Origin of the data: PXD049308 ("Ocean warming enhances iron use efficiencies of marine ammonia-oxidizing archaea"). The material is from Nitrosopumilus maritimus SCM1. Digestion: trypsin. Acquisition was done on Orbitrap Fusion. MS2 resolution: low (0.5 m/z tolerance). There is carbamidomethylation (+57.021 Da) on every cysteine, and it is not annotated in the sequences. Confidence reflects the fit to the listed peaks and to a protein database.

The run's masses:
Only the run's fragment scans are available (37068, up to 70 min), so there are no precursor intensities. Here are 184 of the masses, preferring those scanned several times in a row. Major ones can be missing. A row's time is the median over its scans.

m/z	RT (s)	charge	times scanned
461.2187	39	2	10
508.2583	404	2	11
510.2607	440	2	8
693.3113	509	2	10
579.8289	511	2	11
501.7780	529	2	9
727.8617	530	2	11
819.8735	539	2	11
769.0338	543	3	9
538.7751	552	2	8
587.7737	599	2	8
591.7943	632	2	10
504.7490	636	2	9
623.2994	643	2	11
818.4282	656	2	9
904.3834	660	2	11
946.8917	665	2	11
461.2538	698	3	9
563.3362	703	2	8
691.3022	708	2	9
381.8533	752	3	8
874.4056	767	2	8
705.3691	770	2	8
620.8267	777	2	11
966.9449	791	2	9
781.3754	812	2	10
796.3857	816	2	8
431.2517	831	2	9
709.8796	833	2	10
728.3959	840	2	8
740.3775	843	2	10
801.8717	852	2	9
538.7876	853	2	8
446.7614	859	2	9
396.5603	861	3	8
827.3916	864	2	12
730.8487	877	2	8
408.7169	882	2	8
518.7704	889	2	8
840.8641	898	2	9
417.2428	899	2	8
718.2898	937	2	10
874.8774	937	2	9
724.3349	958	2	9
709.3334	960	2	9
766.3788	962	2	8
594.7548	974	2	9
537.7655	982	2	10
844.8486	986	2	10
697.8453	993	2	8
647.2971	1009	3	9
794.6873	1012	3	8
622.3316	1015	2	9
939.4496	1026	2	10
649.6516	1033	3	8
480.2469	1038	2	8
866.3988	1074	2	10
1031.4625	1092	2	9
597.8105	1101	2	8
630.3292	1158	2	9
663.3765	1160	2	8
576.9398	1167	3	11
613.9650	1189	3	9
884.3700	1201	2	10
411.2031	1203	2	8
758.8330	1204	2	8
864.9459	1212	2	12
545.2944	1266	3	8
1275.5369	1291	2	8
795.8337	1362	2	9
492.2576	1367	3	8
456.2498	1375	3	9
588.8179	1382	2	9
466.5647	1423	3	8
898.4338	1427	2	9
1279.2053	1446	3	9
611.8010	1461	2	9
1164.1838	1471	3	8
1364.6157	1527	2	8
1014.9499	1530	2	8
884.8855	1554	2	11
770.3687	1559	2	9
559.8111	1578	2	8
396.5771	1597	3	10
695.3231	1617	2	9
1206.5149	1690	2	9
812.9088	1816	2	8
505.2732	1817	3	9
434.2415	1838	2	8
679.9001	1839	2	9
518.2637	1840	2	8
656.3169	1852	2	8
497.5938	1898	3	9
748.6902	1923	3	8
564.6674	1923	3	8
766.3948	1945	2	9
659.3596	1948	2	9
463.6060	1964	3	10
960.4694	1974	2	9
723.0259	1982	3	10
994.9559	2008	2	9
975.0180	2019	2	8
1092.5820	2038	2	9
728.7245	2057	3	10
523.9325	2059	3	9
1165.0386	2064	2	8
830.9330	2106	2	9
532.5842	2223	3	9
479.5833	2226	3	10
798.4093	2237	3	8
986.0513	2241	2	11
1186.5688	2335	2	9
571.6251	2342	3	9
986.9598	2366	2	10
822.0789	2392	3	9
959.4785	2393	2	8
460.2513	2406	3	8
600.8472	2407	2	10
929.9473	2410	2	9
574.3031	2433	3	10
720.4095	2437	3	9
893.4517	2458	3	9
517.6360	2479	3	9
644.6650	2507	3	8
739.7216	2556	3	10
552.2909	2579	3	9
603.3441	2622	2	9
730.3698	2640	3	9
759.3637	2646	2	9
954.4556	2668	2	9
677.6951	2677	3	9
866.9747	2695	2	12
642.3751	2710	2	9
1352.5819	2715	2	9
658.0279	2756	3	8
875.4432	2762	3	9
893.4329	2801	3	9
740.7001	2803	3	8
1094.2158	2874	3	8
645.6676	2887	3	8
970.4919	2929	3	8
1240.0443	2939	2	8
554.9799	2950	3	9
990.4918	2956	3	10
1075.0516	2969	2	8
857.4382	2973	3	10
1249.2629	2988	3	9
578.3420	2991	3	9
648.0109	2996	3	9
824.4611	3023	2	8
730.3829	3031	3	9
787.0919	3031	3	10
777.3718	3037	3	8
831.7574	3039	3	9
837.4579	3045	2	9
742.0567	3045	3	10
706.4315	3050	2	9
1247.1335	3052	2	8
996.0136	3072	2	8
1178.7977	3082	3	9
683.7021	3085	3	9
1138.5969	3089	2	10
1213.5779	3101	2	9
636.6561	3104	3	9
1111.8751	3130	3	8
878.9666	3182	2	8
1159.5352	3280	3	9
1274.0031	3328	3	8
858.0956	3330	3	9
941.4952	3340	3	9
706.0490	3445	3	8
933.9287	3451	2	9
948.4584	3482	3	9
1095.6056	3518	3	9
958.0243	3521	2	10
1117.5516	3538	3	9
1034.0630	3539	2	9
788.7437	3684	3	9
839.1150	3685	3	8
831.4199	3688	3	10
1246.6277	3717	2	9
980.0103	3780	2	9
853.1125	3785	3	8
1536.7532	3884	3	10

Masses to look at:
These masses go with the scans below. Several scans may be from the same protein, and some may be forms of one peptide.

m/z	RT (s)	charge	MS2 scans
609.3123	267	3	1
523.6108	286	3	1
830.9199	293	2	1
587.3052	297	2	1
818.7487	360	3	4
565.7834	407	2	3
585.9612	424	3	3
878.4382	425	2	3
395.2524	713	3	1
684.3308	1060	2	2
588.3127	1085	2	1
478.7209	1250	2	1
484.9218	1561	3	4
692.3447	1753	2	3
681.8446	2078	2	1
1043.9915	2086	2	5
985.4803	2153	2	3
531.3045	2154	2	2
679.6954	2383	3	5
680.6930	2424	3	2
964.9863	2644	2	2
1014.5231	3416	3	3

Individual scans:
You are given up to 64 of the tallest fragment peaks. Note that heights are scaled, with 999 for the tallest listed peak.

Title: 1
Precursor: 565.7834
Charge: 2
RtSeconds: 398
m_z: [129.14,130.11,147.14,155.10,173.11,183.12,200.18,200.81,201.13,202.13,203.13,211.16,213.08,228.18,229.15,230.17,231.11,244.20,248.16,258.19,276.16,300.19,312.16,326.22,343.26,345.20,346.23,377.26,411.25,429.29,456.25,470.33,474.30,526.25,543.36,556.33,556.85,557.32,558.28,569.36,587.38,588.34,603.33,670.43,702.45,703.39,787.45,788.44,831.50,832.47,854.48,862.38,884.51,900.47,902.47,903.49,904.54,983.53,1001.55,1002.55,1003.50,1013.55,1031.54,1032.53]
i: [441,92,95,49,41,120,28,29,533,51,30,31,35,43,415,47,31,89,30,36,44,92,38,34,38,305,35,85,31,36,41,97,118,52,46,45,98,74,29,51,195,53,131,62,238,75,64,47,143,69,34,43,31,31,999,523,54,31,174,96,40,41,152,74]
Fragment assignments: 147.14: y1 +K | 248.16: y2 +T | 345.20: y3 +P | 474.30: y4 +E | 603.33: y5 +E | 702.45: y6 +V | 831.50: y7 +E | 902.47: y8 +A | 1031.54: y9 +E | 229.15: b2 +VE | 300.19: b3 +A | 429.29: b4 +E | 129.14: y1-H2O | 456.25: y4-H2O | 884.51: y8-H2O | 1013.55: y9-H2O | 211.16: b2-H2O | 411.25: b4-H2O | 201.13: a2 | 556.85: parent-H2O++ | 703.39: y6 isotope | 832.47: y7 isotope | 903.49: y8 isotope | 1032.53: y9 isotope
Peptide call: VEAEVEEPTK (99%)

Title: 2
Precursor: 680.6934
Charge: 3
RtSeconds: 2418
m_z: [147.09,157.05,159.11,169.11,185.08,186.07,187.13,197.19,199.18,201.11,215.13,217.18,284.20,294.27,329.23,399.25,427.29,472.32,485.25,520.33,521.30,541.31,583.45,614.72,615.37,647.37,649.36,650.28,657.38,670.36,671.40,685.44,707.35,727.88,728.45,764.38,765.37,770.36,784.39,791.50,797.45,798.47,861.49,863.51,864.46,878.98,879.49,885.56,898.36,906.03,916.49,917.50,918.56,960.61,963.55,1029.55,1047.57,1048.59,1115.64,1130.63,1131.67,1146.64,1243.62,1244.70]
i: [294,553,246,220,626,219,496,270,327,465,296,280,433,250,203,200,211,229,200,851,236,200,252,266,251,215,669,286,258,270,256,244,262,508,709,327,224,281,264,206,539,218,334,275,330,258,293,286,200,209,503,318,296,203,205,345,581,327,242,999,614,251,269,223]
Fragment assignments: 147.09: y1 +K | 294.27: y2 +F | 520.33: y4 +PE | 657.38: y5 +H | 329.23: y5++ | 916.49: y7 +CV | 1029.55: y8 +L | 1130.63: y9 +T | 1243.62: y10 +I | 878.98: y16++ | 185.08: b2 +SP | 284.20: b3 +V | 541.31: b6 +SGI | 797.45: b9 +ANA | 399.25: b9++ | 898.36: y7-H2O | 157.05: a2 | 521.30: y4 isotope | 798.47: b9 isotope | 917.50: y7 isotope | 1131.67: y9 isotope | 1244.70: y10 isotope
Peptide call: SPVSGIANAITLCVHPEFK (99%)

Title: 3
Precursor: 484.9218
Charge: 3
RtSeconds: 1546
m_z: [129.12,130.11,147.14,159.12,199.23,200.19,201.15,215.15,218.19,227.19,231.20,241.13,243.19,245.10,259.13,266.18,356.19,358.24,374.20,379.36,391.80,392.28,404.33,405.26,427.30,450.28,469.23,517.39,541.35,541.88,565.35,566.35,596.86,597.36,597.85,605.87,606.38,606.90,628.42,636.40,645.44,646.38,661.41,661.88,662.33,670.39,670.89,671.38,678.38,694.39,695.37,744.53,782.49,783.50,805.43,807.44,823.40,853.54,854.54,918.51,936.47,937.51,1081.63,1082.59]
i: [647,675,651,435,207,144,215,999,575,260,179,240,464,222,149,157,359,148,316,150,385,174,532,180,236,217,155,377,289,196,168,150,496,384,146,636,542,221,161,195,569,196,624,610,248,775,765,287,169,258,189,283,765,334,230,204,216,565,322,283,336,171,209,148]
Fragment assignments: 147.14: y1 +K | 218.19: y2 +A | 404.33: y3 +W | 517.39: y4 +I | 645.44: y5 +Q | 782.49: y6 +H | 391.80: y6++ | 853.54: y7 +A | 427.30: y7++ | 1081.63: y9 +DL | 541.35: y9++ | 605.87: y10++ +E | 670.39: y11++ +E | 243.19: b2 +IE | 936.47: b8 | 129.12: y1-H2O | 201.15: y2-NH3 | 628.42: y5-NH3 | 918.51: b8-H2O | 215.15: a2 | 159.12: imm W | 405.26: y3 isotope | 646.38: y5 isotope | 783.50: y6 isotope | 854.54: y7 isotope | 937.51: b8 isotope | 1082.59: y9 isotope
Peptide call: IEEDLAHQIWAK (99%)

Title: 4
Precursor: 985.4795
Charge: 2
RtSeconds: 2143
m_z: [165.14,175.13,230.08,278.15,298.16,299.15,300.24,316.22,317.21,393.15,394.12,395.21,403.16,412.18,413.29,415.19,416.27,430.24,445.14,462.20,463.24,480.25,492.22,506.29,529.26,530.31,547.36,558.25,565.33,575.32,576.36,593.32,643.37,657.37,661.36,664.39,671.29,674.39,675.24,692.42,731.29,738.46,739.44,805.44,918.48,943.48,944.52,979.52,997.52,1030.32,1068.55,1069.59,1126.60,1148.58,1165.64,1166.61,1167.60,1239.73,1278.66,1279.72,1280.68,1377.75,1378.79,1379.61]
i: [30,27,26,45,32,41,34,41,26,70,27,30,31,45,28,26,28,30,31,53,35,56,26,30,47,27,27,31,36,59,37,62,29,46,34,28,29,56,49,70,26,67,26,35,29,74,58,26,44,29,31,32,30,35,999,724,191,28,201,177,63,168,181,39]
Fragment assignments: 175.13: y1 +R | 738.46: y6 | 997.52: y9 +SGD | 1068.55: y10 +A | 1165.64: y11 +P | 1278.66: y12 +I | 1377.75: y13 +V | 278.15: b2 +YN | 393.15: b3 +D | 480.25: b4 +S | 593.32: b5 +I | 692.42: b6 +V | 805.44: b7 +I | 979.52: y9-H2O | 1148.58: y11-NH3 | 462.20: b4-H2O | 575.32: b5-H2O | 674.39: b6-H2O | 565.33: a5 | 664.39: a6 | 739.44: y6 isotope | 1166.61: y11 isotope | 1279.72: y12 isotope | 1378.79: y13 isotope
Peptide call: YNDSIVIPASGDSEFSLR (99%)

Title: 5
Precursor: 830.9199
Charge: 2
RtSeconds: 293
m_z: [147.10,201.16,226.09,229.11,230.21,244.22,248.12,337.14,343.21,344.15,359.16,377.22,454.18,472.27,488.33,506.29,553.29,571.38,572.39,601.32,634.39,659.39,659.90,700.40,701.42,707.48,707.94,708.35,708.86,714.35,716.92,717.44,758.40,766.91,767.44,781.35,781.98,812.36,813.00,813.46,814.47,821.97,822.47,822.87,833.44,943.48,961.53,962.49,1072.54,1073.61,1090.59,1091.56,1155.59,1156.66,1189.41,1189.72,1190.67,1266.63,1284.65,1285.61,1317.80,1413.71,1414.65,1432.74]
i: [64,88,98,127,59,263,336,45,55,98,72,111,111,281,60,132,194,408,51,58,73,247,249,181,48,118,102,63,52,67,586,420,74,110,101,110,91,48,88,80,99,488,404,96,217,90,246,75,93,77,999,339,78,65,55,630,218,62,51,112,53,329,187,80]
Fragment assignments: 147.10: y1 +K | 248.12: y2 +T | 377.22: y3 +E | 506.29: y4 +E | 634.39: y5 +K | 961.53: y8 +EPT | 1090.59: y9 +E | 1189.72: y10 +V | 1317.80: y11 +K | 659.39: y11++ | 1432.74: y12 +D | 716.92: y12++ | 781.35: y13++ +E | 229.11: b2 +VE | 344.15: b3 +D | 472.27: b4 +K | 571.38: b5 +V | 700.40: b6 +E | 1155.59: b10 | 1284.65: b11 +E | 1413.71: b12 +E | 707.48: b12++ | 359.16: y3-H2O | 488.33: y4-H2O | 814.47: y7-H2O | 943.48: y8-H2O | 1072.54: y9-H2O | 454.18: b4-H2O | 553.29: b5-H2O | 812.36: b7-NH3 | 1266.63: b11-H2O | 201.16: a2 | 821.97: parent-H2O++ | 572.39: b5 isotope | 701.42: b6 isotope | 962.49: y8 isotope | 1091.56: y9 isotope | 1156.66: b10 isotope | 1190.67: y10 isotope | 1414.65: b12 isotope
Peptide call: VEDKVEEPTKEETK (99%)

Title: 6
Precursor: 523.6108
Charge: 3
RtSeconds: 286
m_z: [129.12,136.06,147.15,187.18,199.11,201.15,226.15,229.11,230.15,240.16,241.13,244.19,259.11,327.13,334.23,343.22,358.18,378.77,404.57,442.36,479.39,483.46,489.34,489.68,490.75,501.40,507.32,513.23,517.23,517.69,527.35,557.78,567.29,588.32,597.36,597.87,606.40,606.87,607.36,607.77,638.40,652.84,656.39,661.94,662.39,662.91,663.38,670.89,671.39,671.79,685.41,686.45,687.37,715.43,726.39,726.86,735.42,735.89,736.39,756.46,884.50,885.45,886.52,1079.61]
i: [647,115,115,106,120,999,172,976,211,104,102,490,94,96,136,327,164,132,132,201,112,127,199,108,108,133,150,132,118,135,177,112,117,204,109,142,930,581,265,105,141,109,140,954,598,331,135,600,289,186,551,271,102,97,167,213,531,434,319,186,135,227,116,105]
Fragment assignments: 147.15: y1 +K | 244.19: y2 +P | 501.40: y4 +EK | 588.32: y5 +S | 685.41: y6 +P | 756.46: y7 +A | 378.77: y7++ | 885.45: y8 +E | 507.32: y9++ +K | 557.78: y10++ +T | 606.40: y11++ +P | 670.89: y12++ +E | 735.42: y13++ +E | 229.11: b2 +VE | 358.18: b3 +E | 884.50: b8 | 129.12: y1-H2O | 226.15: y2-H2O | 201.15: a2 | 656.39: a6 | 517.69: parent-H2O+++ | 686.45: y6 isotope | 886.52: y8 isotope
Peptide call: VEEPTKEAPSEKPK (99%)

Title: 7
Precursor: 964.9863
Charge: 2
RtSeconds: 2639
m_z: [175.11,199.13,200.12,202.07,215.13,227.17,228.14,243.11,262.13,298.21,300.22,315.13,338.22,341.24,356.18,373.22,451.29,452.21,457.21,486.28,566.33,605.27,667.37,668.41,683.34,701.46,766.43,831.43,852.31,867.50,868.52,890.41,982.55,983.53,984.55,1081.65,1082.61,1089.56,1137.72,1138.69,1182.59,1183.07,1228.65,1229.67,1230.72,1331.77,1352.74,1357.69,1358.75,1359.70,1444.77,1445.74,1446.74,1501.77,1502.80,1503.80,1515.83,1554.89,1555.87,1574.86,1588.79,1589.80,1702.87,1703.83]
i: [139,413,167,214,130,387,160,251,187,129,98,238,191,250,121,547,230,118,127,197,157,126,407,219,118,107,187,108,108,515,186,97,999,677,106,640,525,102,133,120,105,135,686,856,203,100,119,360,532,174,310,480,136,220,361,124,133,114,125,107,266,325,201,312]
Fragment assignments: 175.11: y1 +R | 338.22: y2 +Y | 451.29: y3 +L | 566.33: y4 +D | 667.37: y5 +T | 766.43: y6 +V | 867.50: y7 +T | 982.55: y8 +D | 1081.65: y9 +V | 1228.65: y10 +F | 1357.69: y11 +E | 1444.77: y12 +S | 1501.77: y13 +G | 1588.79: y14 +S | 1702.87: y15 +N | 227.17: b2 +LI | 341.24: b3 +N | 701.46: b7 | 683.34: b7-H2O | 831.43: b8-NH3 | 1574.86: b15-NH3 | 199.13: a2 | 668.41: y5 isotope | 868.52: y7 isotope | 983.53: y8 isotope | 1082.61: y9 isotope | 1589.80: y14 isotope
Peptide call: LINSGSEFVDTVTDLYR (99%)

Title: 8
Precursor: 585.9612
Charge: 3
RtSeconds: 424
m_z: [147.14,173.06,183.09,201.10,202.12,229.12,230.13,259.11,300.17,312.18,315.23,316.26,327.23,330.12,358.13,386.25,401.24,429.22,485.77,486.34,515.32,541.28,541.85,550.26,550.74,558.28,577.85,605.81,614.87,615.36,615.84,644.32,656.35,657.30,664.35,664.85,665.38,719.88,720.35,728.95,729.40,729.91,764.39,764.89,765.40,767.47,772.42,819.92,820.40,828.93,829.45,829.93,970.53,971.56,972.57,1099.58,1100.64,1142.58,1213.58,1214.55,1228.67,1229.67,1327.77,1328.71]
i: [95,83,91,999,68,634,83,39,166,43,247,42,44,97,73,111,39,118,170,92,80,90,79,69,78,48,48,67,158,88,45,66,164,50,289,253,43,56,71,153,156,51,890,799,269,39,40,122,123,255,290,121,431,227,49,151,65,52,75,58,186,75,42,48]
Relative to scan 1, this peptide measures about 625.31 Da heavier. Shared peaks include scan 1's b2, b3, b4 and y1. Shifted by that mass: scan 1's y3 to 970.53 (y9 here), y4 to 1099.58 (y10 here), y5 to 1228.67 (y11 here), y6 to 1327.77 (y12 here).
Fragment assignments: 147.14: y1 +K | 315.23: y3 +PA | 386.25: y4 +A | 515.32: y5 +E | 644.32: y6 +E | 772.42: y7 +K | 970.53: y9 +PT | 485.77: y9++ | 1099.58: y10 +E | 550.26: y10++ | 1228.67: y11 +E | 614.87: y11++ | 1327.77: y12 +V | 664.35: y12++ | 728.95: y13++ +E | 764.39: y14++ +A | 828.93: y15++ +E | 229.12: b2 +VE | 300.17: b3 +A | 429.22: b4 +E | 541.28: y10-H2O++ | 605.81: y11-H2O++ | 719.88: y13-H2O++ | 819.92: y15-H2O++ | 201.10: a2 | 401.24: a4 | 971.56: y9 isotope | 1100.64: y10 isotope | 1229.67: y11 isotope
Peptide call: VEAEVEEPTKEEAPAK (99%)

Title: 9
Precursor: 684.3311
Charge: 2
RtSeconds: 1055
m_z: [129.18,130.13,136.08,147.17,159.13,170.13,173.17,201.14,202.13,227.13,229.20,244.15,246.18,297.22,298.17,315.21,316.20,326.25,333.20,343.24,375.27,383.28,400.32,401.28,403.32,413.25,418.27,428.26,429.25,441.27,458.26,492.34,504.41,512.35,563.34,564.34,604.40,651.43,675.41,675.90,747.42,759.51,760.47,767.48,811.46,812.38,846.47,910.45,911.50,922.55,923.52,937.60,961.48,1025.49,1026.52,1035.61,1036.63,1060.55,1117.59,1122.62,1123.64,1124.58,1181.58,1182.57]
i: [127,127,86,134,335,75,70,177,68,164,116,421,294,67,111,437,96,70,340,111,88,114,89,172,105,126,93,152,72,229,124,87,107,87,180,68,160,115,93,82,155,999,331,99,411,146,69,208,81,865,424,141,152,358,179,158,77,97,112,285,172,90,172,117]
Fragment assignments: 147.17: y1 +K | 492.34: y4 +DET | 563.34: y5 +A | 759.51: y7 +PV | 922.55: y8 +Y | 1035.61: y9 +I | 1122.62: y10 +S | 246.18: b2 +MN | 333.20: b3 +S | 129.18: y1-H2O | 130.13: y1-NH3 | 229.20: b2-NH3 | 315.21: b3-H2O | 428.26: b4-H2O | 418.27: a4 | 675.41: parent-H2O++ | 136.08: imm Y | 564.34: y5 isotope | 760.47: y7 isotope | 923.52: y8 isotope | 1036.63: y9 isotope | 1123.64: y10 isotope
Peptide call: MNSIYPVADETK (99%)

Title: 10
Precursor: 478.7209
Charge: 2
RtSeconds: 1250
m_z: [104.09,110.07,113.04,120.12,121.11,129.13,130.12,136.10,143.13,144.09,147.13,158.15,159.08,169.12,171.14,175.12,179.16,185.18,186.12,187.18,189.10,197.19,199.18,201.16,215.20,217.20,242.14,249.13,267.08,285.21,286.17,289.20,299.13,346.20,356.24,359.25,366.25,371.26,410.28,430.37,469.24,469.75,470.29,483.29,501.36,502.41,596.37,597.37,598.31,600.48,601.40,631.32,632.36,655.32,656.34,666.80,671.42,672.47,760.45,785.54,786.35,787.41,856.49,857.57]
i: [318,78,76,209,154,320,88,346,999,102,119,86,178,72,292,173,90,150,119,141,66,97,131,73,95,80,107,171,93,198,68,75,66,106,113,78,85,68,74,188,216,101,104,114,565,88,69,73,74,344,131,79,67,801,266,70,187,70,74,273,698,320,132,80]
Fragment assignments: 175.12: y1 +R | 469.24: y3 +YM | 598.31: y4 +E | 655.32: y5 +G | 786.35: y6 +M | 171.14: b2 +GI | 359.25: b4 +MG | 158.15: y1-NH3 | 289.20: y2-NH3 | 143.13: a2 | 469.75: parent-H2O++ | 104.09: imm M | 136.10: imm Y | 656.34: y5 isotope | 787.41: y6 isotope
Peptide call: GIMGEYMR (99%)

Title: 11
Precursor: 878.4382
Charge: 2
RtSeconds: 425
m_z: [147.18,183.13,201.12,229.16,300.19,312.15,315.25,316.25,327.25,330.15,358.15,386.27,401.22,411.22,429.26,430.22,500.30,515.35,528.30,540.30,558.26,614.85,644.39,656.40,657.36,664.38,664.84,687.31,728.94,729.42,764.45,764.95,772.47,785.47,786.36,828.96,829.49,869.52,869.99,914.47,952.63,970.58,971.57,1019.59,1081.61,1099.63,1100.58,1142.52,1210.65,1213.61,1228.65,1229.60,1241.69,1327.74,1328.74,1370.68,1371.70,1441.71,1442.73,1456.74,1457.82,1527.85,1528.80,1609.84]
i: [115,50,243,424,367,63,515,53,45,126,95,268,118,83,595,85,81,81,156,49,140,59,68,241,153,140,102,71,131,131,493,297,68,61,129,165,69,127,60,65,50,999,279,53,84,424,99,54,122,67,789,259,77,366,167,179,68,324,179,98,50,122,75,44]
Same neutral mass as scan 8, in a different charge state and at about the same time. Recurring here: that scan's y10, y11, y11++, y12, y12++, y13++, y14++ and y15++.
Fragment assignments: 147.18: y1 +K | 315.25: y3 +PA | 386.27: y4 +A | 515.35: y5 +E | 644.39: y6 +E | 772.47: y7 +K | 970.58: y9 +PT | 1099.63: y10 +E | 1228.65: y11 +E | 614.85: y11++ | 1327.74: y12 +V | 664.38: y12++ | 1456.74: y13 +E | 728.94: y13++ | 1527.85: y14 +A | 764.45: y14++ | 828.96: y15++ +E | 229.16: b2 +VE | 300.19: b3 +A | 429.26: b4 +E | 528.30: b5 +V | 657.36: b6 +E | 786.36: b7 +E | 1241.69: b11 | 1370.68: b12 +E | 1441.71: b13 +A | 1609.84: b15 +PA | 952.63: y9-H2O | 1081.61: y10-H2O | 1210.65: y11-H2O | 411.22: b4-H2O | 401.22: a4 | 500.30: a5 | 1213.61: a11 | 201.12: a2 or y2-NH3 | 869.52: parent-H2O++ | 430.22: b4 isotope | 971.57: y9 isotope | 1100.58: y10 isotope | 1229.60: y11 isotope | 1328.74: y12 isotope | 1371.70: b12 isotope | 1442.73: b13 isotope | 1457.82: y13 isotope | 1528.80: y14 isotope
Peptide call: VEAEVEEPTKEEAPAK (99%)

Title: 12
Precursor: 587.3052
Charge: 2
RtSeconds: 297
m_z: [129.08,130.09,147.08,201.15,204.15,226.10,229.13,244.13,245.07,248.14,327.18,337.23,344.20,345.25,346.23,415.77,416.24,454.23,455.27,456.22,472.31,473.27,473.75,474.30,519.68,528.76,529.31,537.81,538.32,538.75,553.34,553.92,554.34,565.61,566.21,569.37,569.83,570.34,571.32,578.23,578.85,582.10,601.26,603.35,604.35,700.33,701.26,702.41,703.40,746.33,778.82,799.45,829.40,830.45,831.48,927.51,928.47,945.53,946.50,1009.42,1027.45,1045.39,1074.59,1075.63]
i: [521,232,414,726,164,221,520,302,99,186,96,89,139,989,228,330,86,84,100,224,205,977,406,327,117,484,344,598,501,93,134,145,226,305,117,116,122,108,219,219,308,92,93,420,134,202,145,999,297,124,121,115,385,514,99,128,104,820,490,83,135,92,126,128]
Against scan 5, the neutral mass is about 487.23 Da lighter. Shared peaks include scan 5's b2, b3, b4, b5, b6, y1 and y2. Shifted by that mass, divided by the ion's charge: scan 5's y8 to 474.30 (y4 here), y9 to 603.35 (y5 here), y10 to 702.41 (y6 here), y11 to 830.45 (y7 here), y11++ to 415.77 (y7++ here).
Fragment assignments: 147.08: y1 +K | 248.14: y2 +T | 345.25: y3 +P | 474.30: y4 +E | 603.35: y5 +E | 702.41: y6 +V | 830.45: y7 +K | 415.77: y7++ | 945.53: y8 +D | 473.27: y8++ | 1074.59: y9 +E | 537.81: y9++ | 229.13: b2 +VE | 344.20: b3 +D | 472.31: b4 +K | 571.32: b5 +V | 700.33: b6 +E | 829.40: b7 +E | 1027.45: b9 +PT | 129.08: y1-H2O | 927.51: y8-H2O | 454.23: b4-H2O | 455.27: b4-NH3 | 553.34: b5-H2O | 554.34: b5-NH3 | 201.15: a2 | 327.18: y3-H2O or b3-NH3 | 578.23: parent-H2O++ | 604.35: y5 isotope | 703.40: y6 isotope | 831.48: y7 isotope | 946.50: y8 isotope
Peptide call: VEDKVEEPTK (99%)

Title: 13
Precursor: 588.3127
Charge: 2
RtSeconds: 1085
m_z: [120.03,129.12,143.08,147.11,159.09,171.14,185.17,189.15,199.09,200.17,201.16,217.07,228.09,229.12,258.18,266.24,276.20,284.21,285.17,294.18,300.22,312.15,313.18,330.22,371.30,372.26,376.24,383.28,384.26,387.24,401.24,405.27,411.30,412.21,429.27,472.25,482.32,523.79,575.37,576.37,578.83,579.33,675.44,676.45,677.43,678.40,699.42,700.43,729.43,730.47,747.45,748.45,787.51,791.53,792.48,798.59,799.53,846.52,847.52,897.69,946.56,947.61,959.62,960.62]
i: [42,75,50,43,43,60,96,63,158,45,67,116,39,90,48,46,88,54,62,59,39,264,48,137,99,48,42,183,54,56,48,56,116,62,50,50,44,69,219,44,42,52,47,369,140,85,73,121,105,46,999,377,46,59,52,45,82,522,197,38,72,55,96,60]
Fragment assignments: 147.11: y1 +K | 276.20: y2 +E | 405.27: y3 +E | 575.37: y5 +GL | 676.45: y6 +T | 747.45: y7 +A | 846.52: y8 +V | 959.62: y9 +L | 217.07: b2 +ES | 330.22: b3 +L | 429.27: b4 +V | 129.12: y1-H2O | 258.18: y2-H2O | 387.24: y3-H2O | 729.43: y7-H2O | 199.09: b2-H2O | 312.15: b3-H2O | 411.30: b4-H2O | 482.32: b5-H2O | 189.15: a2 | 401.24: a4 | 579.33: parent-H2O++ | 576.37: y5 isotope | 677.43: y6 isotope | 748.45: y7 isotope | 847.52: y8 isotope | 960.62: y9 isotope
Peptide call: ESLVATGLEEK (99%)

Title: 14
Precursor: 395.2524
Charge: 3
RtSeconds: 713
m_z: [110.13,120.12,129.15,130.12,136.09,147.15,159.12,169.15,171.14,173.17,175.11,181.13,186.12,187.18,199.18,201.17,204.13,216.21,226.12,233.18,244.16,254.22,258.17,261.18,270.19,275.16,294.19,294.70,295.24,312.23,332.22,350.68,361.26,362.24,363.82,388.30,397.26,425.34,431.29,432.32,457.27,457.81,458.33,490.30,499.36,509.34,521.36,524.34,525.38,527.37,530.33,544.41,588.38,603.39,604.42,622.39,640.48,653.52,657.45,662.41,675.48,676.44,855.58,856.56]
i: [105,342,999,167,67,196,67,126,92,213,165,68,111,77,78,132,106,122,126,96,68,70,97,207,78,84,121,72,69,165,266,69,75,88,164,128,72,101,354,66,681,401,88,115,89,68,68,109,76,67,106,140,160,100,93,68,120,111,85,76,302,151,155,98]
Fragment assignments: 147.15: y1 +K | 261.18: y2 +N | 332.22: y3 +A | 431.29: y4 +V | 216.21: y4++ | 544.41: y5 +I | 657.45: y6 +L | 855.58: y8 +PT | 201.17: b2 +IS | 640.48: b6 | 129.15: y1-H2O | 244.16: y2-NH3 | 509.34: b5-H2O | 622.39: b6-H2O | 173.17: a2 | 432.32: y4 isotope | 856.56: y8 isotope
Peptide call: ISKPTLIVANK (99%)

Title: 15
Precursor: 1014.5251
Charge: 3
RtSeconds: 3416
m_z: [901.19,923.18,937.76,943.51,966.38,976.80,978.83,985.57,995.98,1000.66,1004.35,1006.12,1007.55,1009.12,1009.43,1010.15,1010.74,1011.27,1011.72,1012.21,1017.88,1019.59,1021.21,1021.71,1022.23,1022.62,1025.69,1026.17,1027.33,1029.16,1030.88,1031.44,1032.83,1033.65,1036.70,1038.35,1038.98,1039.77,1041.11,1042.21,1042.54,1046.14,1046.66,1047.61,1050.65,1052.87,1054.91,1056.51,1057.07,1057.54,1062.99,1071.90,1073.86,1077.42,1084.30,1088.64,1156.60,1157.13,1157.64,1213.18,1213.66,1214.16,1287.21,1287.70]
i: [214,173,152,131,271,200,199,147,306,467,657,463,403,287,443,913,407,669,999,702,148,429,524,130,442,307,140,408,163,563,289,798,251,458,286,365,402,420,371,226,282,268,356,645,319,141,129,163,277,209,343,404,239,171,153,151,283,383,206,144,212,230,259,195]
Fragment assignments: 1007.55: y11 | 985.57: y20++ | 1021.21: y21++ +A | 1056.51: y22++ +A | 1156.60: y24++ +SI | 1213.18: y25++ +L | 1287.70: b13
Peptide call: GLGNQFLSIAAQSDALLHVVDASGGIDSTGK (60%); else something unlisted (40%)

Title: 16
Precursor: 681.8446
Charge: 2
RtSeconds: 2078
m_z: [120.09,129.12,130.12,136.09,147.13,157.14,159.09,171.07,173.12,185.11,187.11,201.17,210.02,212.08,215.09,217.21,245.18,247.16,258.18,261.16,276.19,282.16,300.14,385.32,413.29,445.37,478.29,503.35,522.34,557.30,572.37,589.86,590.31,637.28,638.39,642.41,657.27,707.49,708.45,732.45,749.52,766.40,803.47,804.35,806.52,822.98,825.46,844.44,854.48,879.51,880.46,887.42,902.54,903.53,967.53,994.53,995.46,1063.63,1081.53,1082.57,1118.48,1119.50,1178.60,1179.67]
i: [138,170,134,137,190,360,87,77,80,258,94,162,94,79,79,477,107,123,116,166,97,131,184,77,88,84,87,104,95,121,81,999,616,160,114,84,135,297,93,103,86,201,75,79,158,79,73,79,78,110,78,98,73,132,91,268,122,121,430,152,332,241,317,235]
Fragment assignments: 147.13: y1 +K | 276.19: y2 +E | 522.34: y4 +FV | 637.28: y5 +D | 766.40: y6 +E | 879.51: y7 +I | 994.53: y8 +D | 1081.53: y9 +S | 1178.60: y10 +P | 589.86: y10++ | 185.11: b2 +AI | 282.16: b3 +P | 129.12: y1-H2O | 258.18: y2-H2O | 157.14: a2 | 120.09: imm F | 880.46: y7 isotope | 995.46: y8 isotope | 1082.57: y9 isotope | 1179.67: y10 isotope
Peptide call: AIPSDIEDFVEK (99%)

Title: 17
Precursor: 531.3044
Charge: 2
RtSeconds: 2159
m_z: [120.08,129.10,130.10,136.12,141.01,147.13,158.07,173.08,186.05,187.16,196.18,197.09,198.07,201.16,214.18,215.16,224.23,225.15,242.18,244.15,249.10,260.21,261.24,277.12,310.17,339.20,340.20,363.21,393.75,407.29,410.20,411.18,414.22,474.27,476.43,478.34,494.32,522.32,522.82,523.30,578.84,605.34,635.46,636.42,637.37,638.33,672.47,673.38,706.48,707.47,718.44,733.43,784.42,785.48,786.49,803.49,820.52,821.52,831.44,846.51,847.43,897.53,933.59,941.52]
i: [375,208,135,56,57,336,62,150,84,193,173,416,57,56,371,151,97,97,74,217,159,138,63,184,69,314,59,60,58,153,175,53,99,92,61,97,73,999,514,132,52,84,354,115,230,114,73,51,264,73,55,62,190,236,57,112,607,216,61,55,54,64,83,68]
Fragment assignments: 147.13: y1 +K | 260.21: y2 +I | 407.29: y3 +F | 635.46: y5 +LD | 706.48: y6 +A | 820.52: y7 +N | 933.59: y8 +I | 129.10: y1-H2O | 803.49: y7-NH3 | 224.23: b2-H2O | 225.15: b2-NH3 | 339.20: b3-NH3 | 410.20: b4-NH3 | 637.37: b6-H2O | 784.42: b7-H2O | 785.48: b7-NH3 | 897.53: b8-H2O | 214.18: a2 | 120.08: imm F | 411.18: b4-NH3 isotope | 636.42: y5 isotope | 707.47: y6 isotope | 786.49: b7-NH3 isotope | 821.52: y7 isotope
Peptide call: QINALDFIK (99%)

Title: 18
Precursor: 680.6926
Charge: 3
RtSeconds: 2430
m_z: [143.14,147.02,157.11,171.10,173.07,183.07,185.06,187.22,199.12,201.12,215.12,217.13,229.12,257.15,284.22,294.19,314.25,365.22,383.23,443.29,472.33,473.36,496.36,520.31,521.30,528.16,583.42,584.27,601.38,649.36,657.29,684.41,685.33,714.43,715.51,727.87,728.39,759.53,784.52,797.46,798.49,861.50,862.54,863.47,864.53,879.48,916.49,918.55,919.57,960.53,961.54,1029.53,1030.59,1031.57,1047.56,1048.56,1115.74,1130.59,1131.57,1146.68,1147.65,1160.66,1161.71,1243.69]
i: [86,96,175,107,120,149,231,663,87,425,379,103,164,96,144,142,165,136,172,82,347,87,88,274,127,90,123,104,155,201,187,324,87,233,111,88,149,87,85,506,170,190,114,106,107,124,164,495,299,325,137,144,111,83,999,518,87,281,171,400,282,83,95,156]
Same precursor as scan 2 and at about the same time. Recurring here: scan 2's y1, y2, y4, y5, y7, y8, y9 and y10.
Fragment assignments: 147.02: y1 +K | 294.19: y2 +F | 520.31: y4 +PE | 657.29: y5 +H | 916.49: y7 +CV | 1029.53: y8 +L | 1130.59: y9 +T | 1243.69: y10 +I | 185.06: b2 +SP | 284.22: b3 +V | 797.46: b9 | 157.11: a2 | 521.30: y4 isotope | 798.49: b9 isotope | 1030.59: y8 isotope | 1131.57: y9 isotope
Peptide call: SPVSGIANAITLCVHPEFK (99%)

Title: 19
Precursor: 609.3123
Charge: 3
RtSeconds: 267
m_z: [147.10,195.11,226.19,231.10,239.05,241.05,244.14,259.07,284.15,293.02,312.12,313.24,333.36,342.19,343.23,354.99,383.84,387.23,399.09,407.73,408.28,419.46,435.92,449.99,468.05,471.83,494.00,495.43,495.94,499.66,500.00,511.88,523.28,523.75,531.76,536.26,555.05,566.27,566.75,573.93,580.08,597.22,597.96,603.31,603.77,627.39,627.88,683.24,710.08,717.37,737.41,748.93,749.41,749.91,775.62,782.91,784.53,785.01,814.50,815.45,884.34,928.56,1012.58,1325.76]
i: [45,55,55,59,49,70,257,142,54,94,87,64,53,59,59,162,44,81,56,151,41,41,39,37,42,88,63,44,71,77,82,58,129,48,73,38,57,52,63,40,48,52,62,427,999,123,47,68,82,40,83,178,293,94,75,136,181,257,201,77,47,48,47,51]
Fragment assignments: 147.10: y1 +K | 244.14: y2 +P | 717.37: y6 | 814.50: y7 +P | 407.73: y7++ | 471.83: y8++ +K | 536.26: y9++ +E | 748.93: y13++ | 500.00: y13+++ | 784.53: y14++ +A | 523.28: y14+++ | 259.07: b2 +EE | 884.34: b8 | 1012.58: b9 +K | 226.19: y2-H2O | 241.05: b2-H2O | 312.12: b3-H2O | 737.41: b7-H2O | 782.91: b14-H2O++ | 231.10: a2 | 603.31: parent-H2O+++ | 815.45: y7 isotope
Peptide call: EEAPAKEEKPSKEEPK (99%)

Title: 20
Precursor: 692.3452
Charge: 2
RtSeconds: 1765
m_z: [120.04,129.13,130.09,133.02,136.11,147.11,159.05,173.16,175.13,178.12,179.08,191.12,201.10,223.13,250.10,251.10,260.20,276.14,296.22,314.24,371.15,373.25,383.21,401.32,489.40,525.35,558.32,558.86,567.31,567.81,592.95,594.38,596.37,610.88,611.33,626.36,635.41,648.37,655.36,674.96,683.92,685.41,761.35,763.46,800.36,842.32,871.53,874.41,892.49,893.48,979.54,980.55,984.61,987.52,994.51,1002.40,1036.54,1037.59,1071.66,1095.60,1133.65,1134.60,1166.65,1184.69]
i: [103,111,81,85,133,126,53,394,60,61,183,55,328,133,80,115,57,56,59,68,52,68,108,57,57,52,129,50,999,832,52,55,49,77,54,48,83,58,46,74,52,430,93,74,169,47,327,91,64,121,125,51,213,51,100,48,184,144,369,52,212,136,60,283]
Fragment assignments: 147.11: y1 +K | 260.20: y2 +L | 373.25: y3 +I | 635.41: y5 +FD | 763.46: y6 +Q | 892.49: y7 +E | 979.54: y8 +S | 1036.54: y9 +G | 1133.65: y10 +P | 567.31: y10++ | 610.88: y11++ +S | 251.10: b2 +YS | 129.13: y1-H2O | 874.41: y7-H2O | 558.32: y10-H2O++ | 223.13: a2 | 120.04: imm F | 980.55: y8 isotope | 1037.59: y9 isotope | 1134.60: y10 isotope
Peptide call: YSPGSEQFDILK (99%)

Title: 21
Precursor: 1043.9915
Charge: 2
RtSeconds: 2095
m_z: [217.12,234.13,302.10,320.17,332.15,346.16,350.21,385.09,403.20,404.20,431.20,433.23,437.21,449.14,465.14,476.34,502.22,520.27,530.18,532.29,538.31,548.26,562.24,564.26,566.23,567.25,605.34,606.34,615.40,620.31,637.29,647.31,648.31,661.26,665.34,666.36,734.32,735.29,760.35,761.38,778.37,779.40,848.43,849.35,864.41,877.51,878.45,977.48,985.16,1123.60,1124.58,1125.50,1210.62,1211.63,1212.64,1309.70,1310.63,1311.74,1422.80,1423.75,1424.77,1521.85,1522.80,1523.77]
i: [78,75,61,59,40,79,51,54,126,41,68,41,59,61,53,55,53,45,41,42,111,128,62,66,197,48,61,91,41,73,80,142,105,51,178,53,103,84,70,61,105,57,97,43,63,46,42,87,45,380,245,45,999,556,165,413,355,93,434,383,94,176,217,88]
Fragment assignments: 234.13: y2 +SK | 476.34: y4 +IE | 605.34: y5 +E | 734.32: y6 +E | 1123.60: y9 +PYE | 562.24: y9++ | 1210.62: y10 +S | 1309.70: y11 +V | 1422.80: y12 +L | 1521.85: y13 +V | 217.12: b2 +TD | 346.16: b3 +E | 403.20: b4 +G | 566.23: b5 +Y | 665.34: b6 +V | 778.37: b7 +L | 877.51: b8 +V | 385.09: b4-H2O | 548.26: b5-H2O | 647.31: b6-H2O | 760.35: b7-H2O | 538.31: a5 | 637.29: a6 | 404.20: b4 isotope | 567.25: b5 isotope | 666.36: b6 isotope | 779.40: b7 isotope | 1124.58: y9 isotope | 1211.63: y10 isotope | 1310.63: y11 isotope | 1423.75: y12 isotope
Peptide call: TDEGYVLVSPYEEEIESK (99%)

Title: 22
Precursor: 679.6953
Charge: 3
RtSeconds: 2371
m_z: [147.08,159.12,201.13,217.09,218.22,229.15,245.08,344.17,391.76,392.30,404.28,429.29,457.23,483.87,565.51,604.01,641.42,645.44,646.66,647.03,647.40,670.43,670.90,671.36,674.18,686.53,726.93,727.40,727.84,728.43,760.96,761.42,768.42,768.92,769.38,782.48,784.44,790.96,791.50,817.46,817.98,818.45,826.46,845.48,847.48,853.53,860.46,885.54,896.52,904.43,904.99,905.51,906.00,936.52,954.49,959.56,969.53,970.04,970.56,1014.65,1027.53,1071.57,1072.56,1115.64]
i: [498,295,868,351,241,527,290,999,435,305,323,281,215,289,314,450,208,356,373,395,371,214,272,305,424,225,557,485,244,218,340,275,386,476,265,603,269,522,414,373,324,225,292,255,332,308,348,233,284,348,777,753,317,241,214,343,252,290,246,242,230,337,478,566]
Compared with scan 3, the neutral mass is about 584.32 Da heavier. Recurring here: scan 3's y1, y2, y3, y5, y6, y6++ and y7.
Fragment assignments: 147.08: y1 +K | 218.22: y2 +A | 404.28: y3 +W | 645.44: y5 +QI | 782.48: y6 +H | 391.76: y6++ | 853.53: y7 +A | 483.87: y8++ +L | 726.93: y12++ | 790.96: y13++ +K | 847.48: y14++ +I | 565.51: y14+++ | 904.99: y15++ +D | 604.01: y15+++ | 969.53: y16++ +E | 647.03: y16+++ | 229.15: b2 +VE | 344.17: b3 +D | 457.23: b4 +I | 1071.57: b9 | 760.96: b13++ | 817.46: b14++ +I | 201.13: a2 | 429.29: a4 | 670.43: y11++ or a6 | 159.12: imm W
Peptide call: VEDIKIEEDLAHQIWAK (99%)

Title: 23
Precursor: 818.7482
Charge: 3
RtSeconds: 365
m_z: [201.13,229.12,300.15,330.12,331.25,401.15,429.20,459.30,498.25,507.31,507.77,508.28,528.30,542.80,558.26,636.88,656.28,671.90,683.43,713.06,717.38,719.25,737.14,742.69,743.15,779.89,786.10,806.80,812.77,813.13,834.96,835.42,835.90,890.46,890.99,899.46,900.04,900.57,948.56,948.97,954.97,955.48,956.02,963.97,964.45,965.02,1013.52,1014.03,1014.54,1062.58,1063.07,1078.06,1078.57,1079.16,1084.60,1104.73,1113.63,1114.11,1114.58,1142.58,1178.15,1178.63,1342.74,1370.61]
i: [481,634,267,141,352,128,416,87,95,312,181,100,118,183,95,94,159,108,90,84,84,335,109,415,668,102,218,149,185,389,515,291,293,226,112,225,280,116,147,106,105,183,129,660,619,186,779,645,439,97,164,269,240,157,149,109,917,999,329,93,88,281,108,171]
Against scan 11, the neutral mass is about 698.36 Da heavier. Shared peaks include that scan's b2, b3, b4, b5 and b12. Shifted by that mass, divided by the ion's charge: scan 11's y3 to 1013.52 (y9 here), y4 to 1084.60 (y10 here), y6 to 1342.74 (y12 here), y11++ to 963.97 (y17++ here), y13++ to 1078.06 (y19++ here).
Fragment assignments: 331.25: y3 +PSK | 459.30: y4 +K | 717.38: y6 +EE | 1013.52: y9 +PAK | 507.31: y9++ | 1084.60: y10 +A | 542.80: y10++ | 1342.74: y12 +EE | 671.90: y12++ | 834.96: y15++ +PTK | 963.97: y17++ +EE | 1078.06: y19++ +EV | 719.25: y19+++ | 1113.63: y20++ +A | 743.15: y20+++ | 1178.15: y21++ +E | 229.12: b2 +VE | 300.15: b3 +A | 429.20: b4 +E | 528.30: b5 +V | 1370.61: b12 | 1062.58: b19++ | 890.46: y16-H2O++ | 954.97: y17-H2O++ | 1104.73: y20-H2O++ | 201.13: a2 | 899.46: y16++ or y8-NH3 | 813.13: parent-H2O+++
Peptide call: VEAEVEEPTKEEAPAKEEKPSK (99%)

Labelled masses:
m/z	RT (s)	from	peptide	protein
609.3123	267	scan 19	EEAPAKEEKPSKEEPK	rpl31e
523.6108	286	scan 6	VEEPTKEAPSEKPK	rpl31e
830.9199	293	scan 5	VEDKVEEPTKEETK	rpl31e
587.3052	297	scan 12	VEDKVEEPTK	rpl31e
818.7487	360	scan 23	VEAEVEEPTKEEAPAKEEKPSK	rpl31e
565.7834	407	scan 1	VEAEVEEPTK	rpl31e
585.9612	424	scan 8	VEAEVEEPTKEEAPAK	rpl31e
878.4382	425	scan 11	VEAEVEEPTKEEAPAK	rpl31e
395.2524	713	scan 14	ISKPTLIVANK	OBG-type G domain-containing protein (A9A3E4)
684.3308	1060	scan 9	MNSIYPVADETK	OBG-type G domain-containing protein (A9A3E4)
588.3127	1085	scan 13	ESLVATGLEEK	OBG-type G domain-containing protein (A9A3E4)
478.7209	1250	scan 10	GIMGEYMR	OBG-type G domain-containing protein (A9A3E4)
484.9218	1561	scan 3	IEEDLAHQIWAK	rpl31e
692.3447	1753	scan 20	YSPGSEQFDILK	OBG-type G domain-containing protein (A9A3E4)
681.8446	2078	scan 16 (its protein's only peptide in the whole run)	AIPSDIEDFVEK	Uncharacterized protein (A9A508) (rests on one peptide)
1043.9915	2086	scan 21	TDEGYVLVSPYEEEIESK	rpl31e
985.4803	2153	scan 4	YNDSIVIPASGDSEFSLR	OBG-type G domain-containing protein (A9A3E4)
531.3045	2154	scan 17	QINALDFIK	OBG-type G domain-containing protein (A9A3E4)
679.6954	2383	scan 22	VEDIKIEEDLAHQIWAK	rpl31e
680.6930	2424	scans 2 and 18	SPVSGIANAITLCVHPEFK	OBG-type G domain-containing protein (A9A3E4)
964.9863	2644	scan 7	LINSGSEFVDTVTDLYR	OBG-type G domain-containing protein (A9A3E4)
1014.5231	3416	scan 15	GLGNQFLSIAAQSDALLHVVDASGGIDSTGK (uncertain)	OBG-type G domain-containing protein (A9A3E4), if the peptide is right

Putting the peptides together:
- Scans 1, 3, 5, 6, 8, 11, 12, 19, 21, 22 and 23: 10 peptides of Large ribosomal subunit protein eL31 (rpl31e, A9A1I0). These scans cover residues 42-58, 74-91, 101-114, 128-153 and 169-182 of its 187 residues.
- Scans 2, 4, 7, 9, 10, 13, 14, 17, 18 and 20: 9 peptides of OBG-type G domain-containing protein (Nmar_0980, A9A3E4). These scans cover residues 38-56, 160-176, 187-197, 217-227, 244-261, 271-282, 290-298, 300-307 and 324-335 of its 403 residues. Scan 15 may belong here too.